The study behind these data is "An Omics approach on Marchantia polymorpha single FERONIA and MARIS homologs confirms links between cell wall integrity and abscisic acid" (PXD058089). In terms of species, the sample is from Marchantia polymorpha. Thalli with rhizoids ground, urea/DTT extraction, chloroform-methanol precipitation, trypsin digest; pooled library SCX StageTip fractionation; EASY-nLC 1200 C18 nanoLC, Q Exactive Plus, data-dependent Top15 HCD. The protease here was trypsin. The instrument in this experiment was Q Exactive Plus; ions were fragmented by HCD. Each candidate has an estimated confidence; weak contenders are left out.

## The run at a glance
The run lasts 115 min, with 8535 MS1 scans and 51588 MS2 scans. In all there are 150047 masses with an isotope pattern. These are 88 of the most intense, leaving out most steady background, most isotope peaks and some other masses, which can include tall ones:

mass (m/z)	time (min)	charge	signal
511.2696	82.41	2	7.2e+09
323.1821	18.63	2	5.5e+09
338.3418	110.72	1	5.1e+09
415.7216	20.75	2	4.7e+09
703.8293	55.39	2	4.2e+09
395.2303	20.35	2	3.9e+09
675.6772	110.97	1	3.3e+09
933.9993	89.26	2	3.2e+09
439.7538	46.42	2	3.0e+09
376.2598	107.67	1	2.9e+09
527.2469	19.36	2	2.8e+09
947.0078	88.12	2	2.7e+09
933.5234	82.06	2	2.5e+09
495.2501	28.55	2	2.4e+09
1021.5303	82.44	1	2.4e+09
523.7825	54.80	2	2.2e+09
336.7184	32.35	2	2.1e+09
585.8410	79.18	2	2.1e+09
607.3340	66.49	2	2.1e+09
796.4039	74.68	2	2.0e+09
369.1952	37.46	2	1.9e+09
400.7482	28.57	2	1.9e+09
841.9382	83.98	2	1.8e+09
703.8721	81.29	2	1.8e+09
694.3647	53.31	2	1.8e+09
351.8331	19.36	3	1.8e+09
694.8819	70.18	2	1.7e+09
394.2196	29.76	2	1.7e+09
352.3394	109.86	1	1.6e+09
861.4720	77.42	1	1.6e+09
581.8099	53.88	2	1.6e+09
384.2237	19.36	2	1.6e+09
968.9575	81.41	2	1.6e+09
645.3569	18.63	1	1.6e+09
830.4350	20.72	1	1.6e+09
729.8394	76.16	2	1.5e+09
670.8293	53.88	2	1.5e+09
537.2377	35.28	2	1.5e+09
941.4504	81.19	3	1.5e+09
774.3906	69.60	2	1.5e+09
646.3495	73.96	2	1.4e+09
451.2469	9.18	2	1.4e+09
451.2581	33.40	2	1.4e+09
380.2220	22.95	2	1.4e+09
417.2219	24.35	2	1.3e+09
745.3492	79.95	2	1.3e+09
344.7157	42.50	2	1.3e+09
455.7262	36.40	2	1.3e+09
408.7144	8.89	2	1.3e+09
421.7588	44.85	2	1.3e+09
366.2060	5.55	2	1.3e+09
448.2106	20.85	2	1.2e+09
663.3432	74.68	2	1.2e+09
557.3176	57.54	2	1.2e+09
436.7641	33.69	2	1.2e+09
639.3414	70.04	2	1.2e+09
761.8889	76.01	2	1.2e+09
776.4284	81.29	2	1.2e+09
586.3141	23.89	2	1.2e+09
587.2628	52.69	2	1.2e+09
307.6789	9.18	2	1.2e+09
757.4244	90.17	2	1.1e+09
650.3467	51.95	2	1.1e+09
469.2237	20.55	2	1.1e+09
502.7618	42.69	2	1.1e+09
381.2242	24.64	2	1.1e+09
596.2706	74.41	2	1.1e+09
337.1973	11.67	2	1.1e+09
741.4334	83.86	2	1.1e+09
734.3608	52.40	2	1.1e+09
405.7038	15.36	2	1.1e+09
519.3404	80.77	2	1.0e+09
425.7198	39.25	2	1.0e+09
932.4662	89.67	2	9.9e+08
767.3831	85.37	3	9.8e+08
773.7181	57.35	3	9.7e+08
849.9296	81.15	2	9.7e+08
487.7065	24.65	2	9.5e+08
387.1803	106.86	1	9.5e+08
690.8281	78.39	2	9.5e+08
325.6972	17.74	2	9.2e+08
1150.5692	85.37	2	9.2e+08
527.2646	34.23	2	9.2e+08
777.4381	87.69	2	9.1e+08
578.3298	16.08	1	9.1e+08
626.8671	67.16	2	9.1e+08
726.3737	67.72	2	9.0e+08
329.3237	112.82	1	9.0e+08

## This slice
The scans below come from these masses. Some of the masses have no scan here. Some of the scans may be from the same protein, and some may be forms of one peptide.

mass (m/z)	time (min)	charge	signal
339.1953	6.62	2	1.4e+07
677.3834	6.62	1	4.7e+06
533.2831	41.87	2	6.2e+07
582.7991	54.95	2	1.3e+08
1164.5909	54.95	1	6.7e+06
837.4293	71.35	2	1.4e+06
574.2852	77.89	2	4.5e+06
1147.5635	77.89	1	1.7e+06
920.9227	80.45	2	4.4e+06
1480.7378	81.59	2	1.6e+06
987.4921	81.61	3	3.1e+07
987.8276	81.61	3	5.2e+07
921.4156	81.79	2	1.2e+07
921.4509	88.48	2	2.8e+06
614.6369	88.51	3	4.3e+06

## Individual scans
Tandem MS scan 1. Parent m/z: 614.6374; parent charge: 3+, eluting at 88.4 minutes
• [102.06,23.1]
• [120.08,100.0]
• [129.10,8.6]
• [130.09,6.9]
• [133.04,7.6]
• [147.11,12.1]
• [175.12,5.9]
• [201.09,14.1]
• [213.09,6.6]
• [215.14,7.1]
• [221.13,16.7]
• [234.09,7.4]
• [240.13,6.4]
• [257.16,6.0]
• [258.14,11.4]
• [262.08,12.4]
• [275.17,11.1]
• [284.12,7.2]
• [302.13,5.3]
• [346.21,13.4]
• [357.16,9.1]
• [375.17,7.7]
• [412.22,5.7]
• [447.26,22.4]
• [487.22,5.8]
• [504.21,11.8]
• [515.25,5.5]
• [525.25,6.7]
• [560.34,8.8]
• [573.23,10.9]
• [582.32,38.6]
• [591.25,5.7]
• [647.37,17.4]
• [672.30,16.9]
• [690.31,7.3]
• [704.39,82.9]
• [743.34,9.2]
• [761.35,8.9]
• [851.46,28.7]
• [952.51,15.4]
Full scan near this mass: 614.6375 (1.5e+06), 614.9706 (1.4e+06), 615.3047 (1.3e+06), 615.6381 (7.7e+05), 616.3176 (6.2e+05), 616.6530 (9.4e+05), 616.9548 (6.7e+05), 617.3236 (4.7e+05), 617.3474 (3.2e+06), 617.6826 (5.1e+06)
Fragment ions:
| m/z | ion |
|---|---|
| 102.06 | Imm-E |
| 120.08 | Imm-F |
| 129.10 | y1-H2O |
| 130.09 | y1-NH3 |
| 133.04 | a1 |
| 147.11 | y1 |
| 201.09 | AE internal |
| 215.14 | TL internal |
| 234.09 | a2 |
| 257.16 | y2-H2O |
| 258.14 | y2-NH3 |
| 262.08 | b2 |
| 275.17 | y2 |
| 284.12 | AET-H2O internal |
| 302.13 | AET internal |
| 346.21 | y3 |
| 357.16 | b3-H2O |
| 375.17 | b3 |
| 447.26 | y4 |
| 504.21 | b4 |
| 560.34 | y5 |
| 573.23 | b5-H2O |
| 591.25 | b5 |
| 647.37 | y6 |
| 672.30 | b6-H2O |
| 690.31 | b6 |
| 704.39 | y7 |
| 743.34 | b7-H2O |
| 761.35 | b7 |
| 851.46 | y8 |
| 952.51 | y9 |
Proposed peptide: C[Carbamidomethyl]TLESVAETFGSLTAQK
Certainty: firm, 99%
Protein: Pectinesterase (AXG93_2931s1060, A0A176VVN6)

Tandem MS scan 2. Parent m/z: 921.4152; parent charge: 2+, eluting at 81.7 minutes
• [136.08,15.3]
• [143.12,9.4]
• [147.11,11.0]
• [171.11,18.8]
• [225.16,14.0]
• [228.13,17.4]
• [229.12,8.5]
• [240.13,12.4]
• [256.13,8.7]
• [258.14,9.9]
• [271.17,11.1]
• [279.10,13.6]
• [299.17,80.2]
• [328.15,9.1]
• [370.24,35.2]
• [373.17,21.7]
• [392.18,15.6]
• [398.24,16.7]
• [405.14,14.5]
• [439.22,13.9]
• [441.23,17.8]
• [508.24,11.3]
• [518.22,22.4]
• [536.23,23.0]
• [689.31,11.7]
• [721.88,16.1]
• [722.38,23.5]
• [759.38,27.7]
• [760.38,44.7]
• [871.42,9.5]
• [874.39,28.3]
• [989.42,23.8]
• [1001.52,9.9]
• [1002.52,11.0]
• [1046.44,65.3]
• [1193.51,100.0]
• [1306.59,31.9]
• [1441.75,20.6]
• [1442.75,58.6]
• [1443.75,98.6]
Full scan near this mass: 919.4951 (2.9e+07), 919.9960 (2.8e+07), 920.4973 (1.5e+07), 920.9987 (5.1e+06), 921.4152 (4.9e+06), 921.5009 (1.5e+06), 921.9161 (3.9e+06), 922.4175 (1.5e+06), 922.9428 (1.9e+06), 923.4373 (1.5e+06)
Fragment ions:
| m/z | ion |
|---|---|
| 136.08 | Imm-Y |
| 147.11 | y1 |
| 240.13 | b3-H2O |
| 258.14 | b3 |
| 373.17 | b4 |
| 392.18 | IDY internal |
| 439.22 | y3 |
| 508.24 | a5 |
| 518.22 | b5-H2O |
| 536.23 | b5 |
| 689.31 | y5 |
| 874.39 | y7 |
| 989.42 | y8 |
| 1046.44 | y9 |
| 1193.51 | y10 |
| 1306.59 | y11 |
Proposed peptide: GSIDYIFGN[Deamidated]GQSYYEK
Certainty: firm, 99%
Protein: Pectinesterase (AXG93_2931s1060, A0A176VVN6)

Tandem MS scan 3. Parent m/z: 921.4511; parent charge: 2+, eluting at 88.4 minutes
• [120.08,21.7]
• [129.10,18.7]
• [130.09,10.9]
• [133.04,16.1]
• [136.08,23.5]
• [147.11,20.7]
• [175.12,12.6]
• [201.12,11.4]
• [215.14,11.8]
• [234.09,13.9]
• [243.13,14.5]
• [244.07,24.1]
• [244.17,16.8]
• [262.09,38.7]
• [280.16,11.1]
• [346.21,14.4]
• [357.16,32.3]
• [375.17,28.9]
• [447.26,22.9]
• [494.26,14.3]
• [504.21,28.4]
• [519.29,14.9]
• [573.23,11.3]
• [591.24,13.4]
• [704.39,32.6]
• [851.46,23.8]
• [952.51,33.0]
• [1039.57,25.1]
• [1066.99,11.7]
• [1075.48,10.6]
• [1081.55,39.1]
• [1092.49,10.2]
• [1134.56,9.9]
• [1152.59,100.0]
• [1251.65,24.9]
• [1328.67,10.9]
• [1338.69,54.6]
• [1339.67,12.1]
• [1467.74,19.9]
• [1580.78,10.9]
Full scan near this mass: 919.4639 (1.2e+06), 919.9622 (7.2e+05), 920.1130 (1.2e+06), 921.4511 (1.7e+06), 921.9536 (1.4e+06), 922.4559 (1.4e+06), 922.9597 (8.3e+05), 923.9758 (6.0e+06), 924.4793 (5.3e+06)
The same neutral mass as scan 1, at another charge and at about the same time. Shared peaks include scan 1's b4, b5, y1, y3, y4, y7, y8 and y9.
Fragment ions:
| m/z | ion |
|---|---|
| 120.08 | Imm-F |
| 129.10 | y1-H2O |
| 130.09 | y1-NH3 |
| 133.04 | a1 |
| 147.11 | y1 |
| 201.12 | SL internal |
| 215.14 | TL internal |
| 234.09 | a2 |
| 243.13 | LE internal |
| 244.07 | b2-H2O |
| 262.09 | b2 |
| 346.21 | y3 |
| 357.16 | b3-H2O |
| 375.17 | b3 |
| 447.26 | y4 |
| 504.21 | b4 |
| 573.23 | b5-H2O |
| 591.24 | b5 |
| 704.39 | y7 |
| 851.46 | y8 |
| 952.51 | y9 |
| 1081.55 | y10 |
| 1134.56 | y11-H2O |
| 1152.59 | y11 |
| 1251.65 | y12 |
| 1338.69 | y13 |
| 1467.74 | y14 |
Proposed peptide: C[Carbamidomethyl]TLESVAETFGSLTAQK
Certainty: firm, 99%
Protein: Pectinesterase (AXG93_2931s1060, A0A176VVN6)

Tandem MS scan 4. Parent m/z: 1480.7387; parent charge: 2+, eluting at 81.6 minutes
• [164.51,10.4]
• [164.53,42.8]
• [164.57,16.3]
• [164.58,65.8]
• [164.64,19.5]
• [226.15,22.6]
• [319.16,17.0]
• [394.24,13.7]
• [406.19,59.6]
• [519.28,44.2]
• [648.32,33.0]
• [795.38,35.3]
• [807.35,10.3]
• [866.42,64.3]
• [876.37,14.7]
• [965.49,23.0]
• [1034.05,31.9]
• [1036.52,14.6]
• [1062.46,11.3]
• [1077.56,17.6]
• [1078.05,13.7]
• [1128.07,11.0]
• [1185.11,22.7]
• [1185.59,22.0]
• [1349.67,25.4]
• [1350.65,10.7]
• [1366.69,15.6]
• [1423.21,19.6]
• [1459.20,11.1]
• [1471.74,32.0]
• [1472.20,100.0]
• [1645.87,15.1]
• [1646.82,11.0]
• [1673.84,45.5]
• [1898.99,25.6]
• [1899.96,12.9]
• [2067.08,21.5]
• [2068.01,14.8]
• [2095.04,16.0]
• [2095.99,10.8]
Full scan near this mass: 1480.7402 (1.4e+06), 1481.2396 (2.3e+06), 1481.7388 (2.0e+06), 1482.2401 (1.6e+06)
Fragment ions:
| m/z | ion |
|---|---|
| 226.15 | PK internal |
| 319.16 | y3 |
| 394.24 | PAPK internal |
| 406.19 | y4 |
| 519.28 | y5 |
| 648.32 | y6 |
| 795.38 | y7 |
| 807.35 | b7 |
| 866.42 | y8 |
| 876.37 | b8-H2O |
| 965.49 | y9 |
| 1034.05 | y21++ |
| 1036.52 | y10 |
| 1062.46 | b10 |
| 1077.56 | y22++ |
| 1185.11 | y24++ |
| 1349.67 | y13 |
| 1366.69 | y27++ |
| 1423.21 | y28++ |
| 1471.74 | prec-H2O++ |
| 1673.84 | y17 |
| 1898.99 | y19 |
| 2067.08 | y21 |
| 2095.04 | b21 |
Proposed peptide: DISFENTSPAPKPGAVGQQAVAFEISGDK
Certainty: firm, 99%
Protein: Pectinesterase (AXG93_2931s1060, A0A176VVN6)

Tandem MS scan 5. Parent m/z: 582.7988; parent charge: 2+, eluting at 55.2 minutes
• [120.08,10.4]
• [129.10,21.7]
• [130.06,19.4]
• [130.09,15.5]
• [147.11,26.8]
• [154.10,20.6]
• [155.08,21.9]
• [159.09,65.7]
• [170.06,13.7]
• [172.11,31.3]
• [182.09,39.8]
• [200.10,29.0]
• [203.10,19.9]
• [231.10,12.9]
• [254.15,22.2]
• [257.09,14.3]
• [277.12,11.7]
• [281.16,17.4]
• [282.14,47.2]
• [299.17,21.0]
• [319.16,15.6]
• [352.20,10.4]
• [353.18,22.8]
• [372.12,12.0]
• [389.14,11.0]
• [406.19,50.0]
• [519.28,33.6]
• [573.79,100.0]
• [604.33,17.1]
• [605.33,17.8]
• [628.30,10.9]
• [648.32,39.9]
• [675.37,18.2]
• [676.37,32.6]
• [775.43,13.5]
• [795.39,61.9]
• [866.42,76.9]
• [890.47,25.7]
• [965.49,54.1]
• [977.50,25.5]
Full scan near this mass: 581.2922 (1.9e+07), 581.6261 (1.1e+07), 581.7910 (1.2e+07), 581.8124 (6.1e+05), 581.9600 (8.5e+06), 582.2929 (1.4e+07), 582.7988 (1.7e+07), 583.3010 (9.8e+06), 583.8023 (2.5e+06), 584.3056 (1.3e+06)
Compared with scan 4, this peptide measures about 1795.88 Da lighter. The peaks in common include that scan's y3, y4, y5, y6, y7, y8 and y9.
Fragment ions:
| m/z | ion |
|---|---|
| 120.08 | Imm-F |
| 129.10 | y1-H2O |
| 130.09 | y1-NH3 |
| 147.11 | y1 |
| 172.11 | a2 |
| 182.09 | b2-H2O |
| 200.10 | b2 |
| 277.12 | FE internal |
| 281.16 | b3-H2O |
| 282.14 | b3-NH3 |
| 299.17 | b3 |
| 319.16 | y3 |
| 352.20 | b4-H2O |
| 353.18 | b4-NH3 |
| 406.19 | y4 |
| 519.28 | y5 |
| 573.79 | prec-H2O++ |
| 628.30 | b6-H2O |
| 648.32 | y6 |
| 795.39 | y7 |
| 866.42 | y8 |
| 965.49 | y9 |
Proposed peptide: QAVAFEISGDK
Certainty: firm, 99%
Protein: Pectinesterase (AXG93_2931s1060, A0A176VVN6)

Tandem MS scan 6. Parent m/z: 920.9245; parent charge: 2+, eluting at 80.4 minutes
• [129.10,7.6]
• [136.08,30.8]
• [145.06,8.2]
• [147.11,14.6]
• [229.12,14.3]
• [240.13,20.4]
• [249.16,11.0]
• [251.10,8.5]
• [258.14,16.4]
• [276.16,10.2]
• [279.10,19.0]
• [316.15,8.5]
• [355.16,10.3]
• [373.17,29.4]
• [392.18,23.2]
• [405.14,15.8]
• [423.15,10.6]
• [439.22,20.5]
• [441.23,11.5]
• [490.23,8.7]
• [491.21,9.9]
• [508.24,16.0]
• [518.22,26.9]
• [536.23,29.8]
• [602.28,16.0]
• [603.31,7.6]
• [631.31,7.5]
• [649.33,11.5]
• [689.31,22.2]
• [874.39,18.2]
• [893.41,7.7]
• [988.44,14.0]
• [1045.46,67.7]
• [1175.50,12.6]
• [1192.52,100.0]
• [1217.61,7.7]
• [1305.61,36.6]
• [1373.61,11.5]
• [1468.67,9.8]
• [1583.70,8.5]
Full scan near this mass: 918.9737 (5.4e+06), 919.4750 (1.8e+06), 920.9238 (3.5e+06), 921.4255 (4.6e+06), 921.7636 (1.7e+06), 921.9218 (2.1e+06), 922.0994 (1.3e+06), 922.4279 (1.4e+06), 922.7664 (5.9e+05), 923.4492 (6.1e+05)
Compared with scan 2, this peptide measures about 0.98 Da lighter. Shared peaks include scan 2's b3, b4, b5, y1, y3, y5 and y7. Shifted by that mass: scan 2's y8 to 988.44, y9 to 1045.46, y10 to 1192.52, y11 to 1305.61.
Fragment ions:
| m/z | ion |
|---|---|
| 129.10 | y1-H2O |
| 136.08 | Imm-Y |
| 145.06 | b2 |
| 147.11 | y1 |
| 229.12 | ID internal |
| 240.13 | b3-H2O |
| 251.10 | SY internal |
| 258.14 | b3 |
| 276.16 | y2 |
| 279.10 | DY internal |
| 316.15 | SID internal |
| 355.16 | b4-H2O |
| 373.17 | b4 |
| 392.18 | IDY internal |
| 439.22 | y3 |
| 508.24 | a5 |
| 518.22 | b5-H2O |
| 536.23 | b5 |
| 602.28 | y4 |
| 631.31 | b6-H2O |
| 689.31 | y5 |
| 874.39 | y7 |
| 988.44 | y8 |
| 1045.46 | y9 |
| 1175.50 | y10-NH3 |
| 1192.52 | y10 |
| 1305.61 | y11 |
| 1468.67 | y12 |
| 1583.70 | y13 |
Proposed peptide: GSIDYIFGNGQSYYEK
Certainty: firm, 99%
Protein: Pectinesterase (AXG93_2931s1060, A0A176VVN6)

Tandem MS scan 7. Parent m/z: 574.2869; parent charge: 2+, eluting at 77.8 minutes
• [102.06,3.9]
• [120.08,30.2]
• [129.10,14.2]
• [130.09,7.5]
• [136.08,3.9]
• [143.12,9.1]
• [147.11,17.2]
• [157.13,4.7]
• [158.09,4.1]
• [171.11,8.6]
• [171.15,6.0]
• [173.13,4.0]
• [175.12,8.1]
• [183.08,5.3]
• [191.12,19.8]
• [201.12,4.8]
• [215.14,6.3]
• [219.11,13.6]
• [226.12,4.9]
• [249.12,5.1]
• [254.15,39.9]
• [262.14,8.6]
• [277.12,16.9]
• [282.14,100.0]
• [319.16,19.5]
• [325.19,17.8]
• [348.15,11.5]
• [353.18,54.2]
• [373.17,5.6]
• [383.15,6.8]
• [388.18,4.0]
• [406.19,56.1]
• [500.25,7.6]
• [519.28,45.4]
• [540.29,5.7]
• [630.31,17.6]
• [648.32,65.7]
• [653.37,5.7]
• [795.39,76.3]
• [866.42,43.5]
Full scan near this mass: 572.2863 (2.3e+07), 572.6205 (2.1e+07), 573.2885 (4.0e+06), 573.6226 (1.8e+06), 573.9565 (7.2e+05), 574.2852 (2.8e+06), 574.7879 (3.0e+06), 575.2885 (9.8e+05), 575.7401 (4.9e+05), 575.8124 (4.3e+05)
Against scan 5, this peptide measures about 17.02 Da lighter. The peaks in common include that scan's y1, y3, y4, y5, y6, y7 and y8. Shifted by that mass: scan 5's b2 to 183.08, b3 to 282.14.
Fragment ions:
| m/z | ion |
|---|---|
| 102.06 | Imm-E |
| 120.08 | Imm-F |
| 129.10 | y1-H2O |
| 130.09 | y1-NH3 |
| 143.12 | AV-CO internal |
| 147.11 | y1 |
| 171.11 | AV internal |
| 173.13 | IS-CO internal |
| 183.08 | b2 |
| 191.12 | AF-CO internal |
| 201.12 | IS internal |
| 219.11 | AF internal |
| 249.12 | FE-CO internal |
| 254.15 | a3 |
| 262.14 | y2 |
| 277.12 | FE internal |
| 282.14 | b3 |
| 319.16 | y3 |
| 325.19 | a4 |
| 348.15 | AFE internal |
| 353.18 | b4 |
| 373.17 | ISGD internal |
| 388.18 | y4-H2O |
| 406.19 | y4 |
| 500.25 | b5 |
| 519.28 | y5 |
| 630.31 | y6-H2O |
| 648.32 | y6 |
| 795.39 | y7 |
| 866.42 | y8 |
Proposed peptide: [Gln->pyro-Glu]-QAVAFEISGDK
Certainty: firm, 99%
Protein: Pectinesterase (AXG93_2931s1060, A0A176VVN6)

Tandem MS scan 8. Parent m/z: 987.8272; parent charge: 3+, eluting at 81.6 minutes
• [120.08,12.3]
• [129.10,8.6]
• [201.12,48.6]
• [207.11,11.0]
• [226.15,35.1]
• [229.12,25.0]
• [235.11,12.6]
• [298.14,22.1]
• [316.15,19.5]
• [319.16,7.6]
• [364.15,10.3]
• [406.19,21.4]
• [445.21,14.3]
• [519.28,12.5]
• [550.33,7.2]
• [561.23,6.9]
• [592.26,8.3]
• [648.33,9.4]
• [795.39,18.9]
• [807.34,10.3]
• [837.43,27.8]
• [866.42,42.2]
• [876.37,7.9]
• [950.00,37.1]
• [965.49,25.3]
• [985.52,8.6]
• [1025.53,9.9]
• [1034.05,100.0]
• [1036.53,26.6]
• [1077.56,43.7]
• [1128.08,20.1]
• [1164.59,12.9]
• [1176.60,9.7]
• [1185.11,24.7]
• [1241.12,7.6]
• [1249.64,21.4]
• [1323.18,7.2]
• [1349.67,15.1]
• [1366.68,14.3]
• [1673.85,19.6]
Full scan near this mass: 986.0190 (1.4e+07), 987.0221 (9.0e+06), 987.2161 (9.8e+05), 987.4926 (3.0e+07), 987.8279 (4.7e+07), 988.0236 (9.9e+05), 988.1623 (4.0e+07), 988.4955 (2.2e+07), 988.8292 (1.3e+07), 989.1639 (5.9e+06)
Fragment ions:
| m/z | ion |
|---|---|
| 120.08 | Imm-F |
| 129.10 | y1-H2O |
| 201.12 | a2 |
| 207.11 | SF-CO internal |
| 226.15 | PK internal |
| 229.12 | b2 |
| 235.11 | SF internal |
| 298.14 | b3-H2O |
| 316.15 | b3 |
| 319.16 | y3 |
| 364.15 | SFE internal |
| 406.19 | y4 |
| 445.21 | b4-H2O |
| 519.28 | y5 |
| 550.33 | PKPGAV internal |
| 592.26 | b5 |
| 795.39 | y7 |
| 837.43 | y17++ |
| 866.42 | y8 |
| 876.37 | b8-H2O |
| 950.00 | y19++ |
| 965.49 | y9 |
| 985.52 | y20++ |
| 1025.53 | y21-NH3++ |
| 1034.05 | y21++ |
| 1036.53 | y10 |
| 1077.56 | y22++ |
| 1128.08 | y23++ |
| 1164.59 | y11 |
| 1176.60 | y24-NH3++ |
| 1185.11 | y24++ |
| 1241.12 | y25-NH3++ |
| 1249.64 | y25++ |
| 1349.67 | y13 |
| 1366.68 | y27++ |
| 1673.85 | y17 |
Proposed peptide: DISFENTSPAPKPGAVGQQAVAFEISGDK as its M+1 isotope
Certainty: firm, 99%
Protein: Pectinesterase (AXG93_2931s1060, A0A176VVN6)

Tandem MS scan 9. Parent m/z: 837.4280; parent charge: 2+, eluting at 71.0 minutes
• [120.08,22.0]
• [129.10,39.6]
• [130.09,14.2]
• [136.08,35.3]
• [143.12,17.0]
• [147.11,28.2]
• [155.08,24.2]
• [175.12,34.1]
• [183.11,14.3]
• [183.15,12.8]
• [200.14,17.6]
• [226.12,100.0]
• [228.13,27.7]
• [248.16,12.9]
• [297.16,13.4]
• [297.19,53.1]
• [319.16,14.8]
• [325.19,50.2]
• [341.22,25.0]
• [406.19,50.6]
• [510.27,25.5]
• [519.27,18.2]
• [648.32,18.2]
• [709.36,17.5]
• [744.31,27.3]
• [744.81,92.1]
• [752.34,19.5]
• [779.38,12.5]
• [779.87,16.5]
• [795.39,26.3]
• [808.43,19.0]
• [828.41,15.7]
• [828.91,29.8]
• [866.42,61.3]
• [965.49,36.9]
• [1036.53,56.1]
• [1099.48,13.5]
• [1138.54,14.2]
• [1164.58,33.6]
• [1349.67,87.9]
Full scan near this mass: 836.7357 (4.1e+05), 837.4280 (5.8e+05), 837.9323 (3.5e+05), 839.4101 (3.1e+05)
Compared with scan 5, the neutral mass is about 509.26 Da heavier. The peaks in common include that scan's y1, y3, y4, y5, y6, y7, y8 and y9. Moved by the same mass: scan 5's b2 to 709.36 (b8 here), b3 to 808.43 (b9 here).
Fragment ions:
| m/z | ion |
|---|---|
| 120.08 | Imm-F |
| 129.10 | y1-H2O |
| 130.09 | y1-NH3 |
| 147.11 | y1 |
| 155.08 | b2 |
| 226.12 | b3 |
| 228.13 | GAV internal |
| 297.19 | a4 |
| 319.16 | y3 |
| 325.19 | b4 |
| 406.19 | y4 |
| 510.27 | b6 |
| 519.27 | y5 |
| 648.32 | y6 |
| 709.36 | b8 |
| 795.39 | y7 |
| 808.43 | b9 |
| 828.91 | prec-NH3++ |
| 866.42 | y8 |
| 965.49 | y9 |
| 1036.53 | y10 |
| 1138.54 | b12-NH3 |
| 1164.58 | y11 |
| 1349.67 | y13 |
Proposed peptide: PGAVGQQAVAFEISGDK
Certainty: firm, 99%
Protein: Pectinesterase (AXG93_2931s1060, A0A176VVN6)

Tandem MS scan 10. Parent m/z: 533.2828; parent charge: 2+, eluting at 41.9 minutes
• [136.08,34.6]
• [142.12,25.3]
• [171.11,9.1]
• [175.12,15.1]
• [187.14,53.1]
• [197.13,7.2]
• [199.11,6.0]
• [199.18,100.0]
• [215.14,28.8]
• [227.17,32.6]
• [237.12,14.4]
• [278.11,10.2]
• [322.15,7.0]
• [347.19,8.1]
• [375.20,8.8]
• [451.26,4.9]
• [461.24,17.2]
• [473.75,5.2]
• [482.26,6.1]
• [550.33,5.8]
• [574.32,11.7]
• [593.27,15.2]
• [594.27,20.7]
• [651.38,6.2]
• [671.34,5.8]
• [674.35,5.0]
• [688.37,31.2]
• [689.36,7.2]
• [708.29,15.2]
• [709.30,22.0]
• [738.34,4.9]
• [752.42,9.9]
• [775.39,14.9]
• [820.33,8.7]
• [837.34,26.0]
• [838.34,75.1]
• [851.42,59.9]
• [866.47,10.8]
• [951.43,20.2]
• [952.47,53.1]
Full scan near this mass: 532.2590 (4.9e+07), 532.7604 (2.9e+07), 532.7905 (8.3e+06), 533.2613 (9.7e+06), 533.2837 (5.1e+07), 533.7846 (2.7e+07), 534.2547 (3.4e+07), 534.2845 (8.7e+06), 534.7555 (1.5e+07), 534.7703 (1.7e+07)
Fragment ions:
| m/z | ion |
|---|---|
| 136.08 | Imm-Y |
| 187.14 | a2 |
| 197.13 | b2-H2O |
| 215.14 | b2 |
| 347.19 | y3 |
| 461.24 | y4 |
| 574.32 | y5 |
| 671.34 | y6-NH3 |
| 688.37 | y6 |
| 851.42 | y7 |
| 952.47 | y8 |
Proposed peptide: ITYNLNAEK
Certainty: firm, 99%
Protein: Pectinesterase (AXG93_2931s1060, A0A176VVN6)
Probable co-eluting peptide: LLEDSMAER/2 at m/z 532.26, with y1 175.12, b2 227.17, y3 375.20, y5 593.27, y6 708.29, y7 837.34

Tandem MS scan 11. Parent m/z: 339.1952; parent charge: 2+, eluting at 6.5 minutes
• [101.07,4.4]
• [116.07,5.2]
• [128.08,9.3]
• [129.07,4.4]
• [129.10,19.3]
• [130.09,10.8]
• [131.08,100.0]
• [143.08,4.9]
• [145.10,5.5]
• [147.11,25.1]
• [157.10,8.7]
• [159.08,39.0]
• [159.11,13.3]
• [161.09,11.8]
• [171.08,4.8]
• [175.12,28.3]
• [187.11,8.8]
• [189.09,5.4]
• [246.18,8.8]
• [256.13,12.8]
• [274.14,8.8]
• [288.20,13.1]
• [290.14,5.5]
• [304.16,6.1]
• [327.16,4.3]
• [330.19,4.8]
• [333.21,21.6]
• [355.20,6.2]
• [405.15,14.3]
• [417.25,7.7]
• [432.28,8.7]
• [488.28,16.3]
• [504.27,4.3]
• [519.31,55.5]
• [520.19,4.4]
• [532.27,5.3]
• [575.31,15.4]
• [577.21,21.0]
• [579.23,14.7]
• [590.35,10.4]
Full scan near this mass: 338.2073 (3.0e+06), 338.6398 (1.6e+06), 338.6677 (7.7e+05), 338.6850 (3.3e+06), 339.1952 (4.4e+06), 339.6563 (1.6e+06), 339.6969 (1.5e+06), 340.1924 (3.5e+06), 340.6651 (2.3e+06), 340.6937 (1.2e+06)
Fragment ions:
| m/z | ion |
|---|---|
| 129.10 | y1-H2O |
| 130.09 | y1-NH3 |
| 131.08 | a2 |
| 147.11 | y1 |
| 159.08 | b2 |
| 159.11 | SV-CO internal |
| 187.11 | SV internal |
| 246.18 | y2 |
| 327.16 | b4-H2O |
| 330.19 | prec-H2O++ |
| 333.21 | y3 |
| 432.28 | y4 |
| 519.31 | y5 |
| 590.35 | y6 |
Proposed peptide: SASVSVK
Certainty: firm, 99%
Protein: Pectinesterase (AXG93_2931s1060, A0A176VVN6)

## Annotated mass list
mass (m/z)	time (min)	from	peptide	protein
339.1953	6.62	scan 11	SASVSVK	Pectinesterase (A0A176VVN6)
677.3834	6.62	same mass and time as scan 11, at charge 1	SASVSVK	Pectinesterase (A0A176VVN6)
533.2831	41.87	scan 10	ITYNLNAEK	Pectinesterase (A0A176VVN6)
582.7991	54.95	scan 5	QAVAFEISGDK	Pectinesterase (A0A176VVN6)
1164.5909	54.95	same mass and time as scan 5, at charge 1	QAVAFEISGDK	Pectinesterase (A0A176VVN6)
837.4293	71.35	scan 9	PGAVGQQAVAFEISGDK	Pectinesterase (A0A176VVN6)
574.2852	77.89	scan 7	[Gln->pyro-Glu]-QAVAFEISGDK	Pectinesterase (A0A176VVN6)
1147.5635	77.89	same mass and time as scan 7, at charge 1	[Gln->pyro-Glu]-QAVAFEISGDK	Pectinesterase (A0A176VVN6)
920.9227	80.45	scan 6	GSIDYIFGNGQSYYEK	Pectinesterase (A0A176VVN6)
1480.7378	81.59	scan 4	DISFENTSPAPKPGAVGQQAVAFEISGDK	Pectinesterase (A0A176VVN6)
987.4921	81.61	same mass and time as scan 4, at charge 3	DISFENTSPAPKPGAVGQQAVAFEISGDK	Pectinesterase (A0A176VVN6)
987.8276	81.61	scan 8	DISFENTSPAPKPGAVGQQAVAFEISGDK as its M+1 isotope	Pectinesterase (A0A176VVN6)
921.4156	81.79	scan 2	GSIDYIFGN[Deamidated]GQSYYEK	Pectinesterase (A0A176VVN6)
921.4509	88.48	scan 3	C[Carbamidomethyl]TLESVAETFGSLTAQK	Pectinesterase (A0A176VVN6)
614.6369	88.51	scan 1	C[Carbamidomethyl]TLESVAETFGSLTAQK	Pectinesterase (A0A176VVN6)

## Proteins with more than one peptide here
- Scans 1, 2, 3, 4, 5, 6, 7, 8, 9, 10 and 11: 7 peptides of Pectinesterase (AXG93_2931s1060, A0A176VVN6). These scans cover residues 143-151, 158-164, 172-200 and 231-263 of its 375 residues.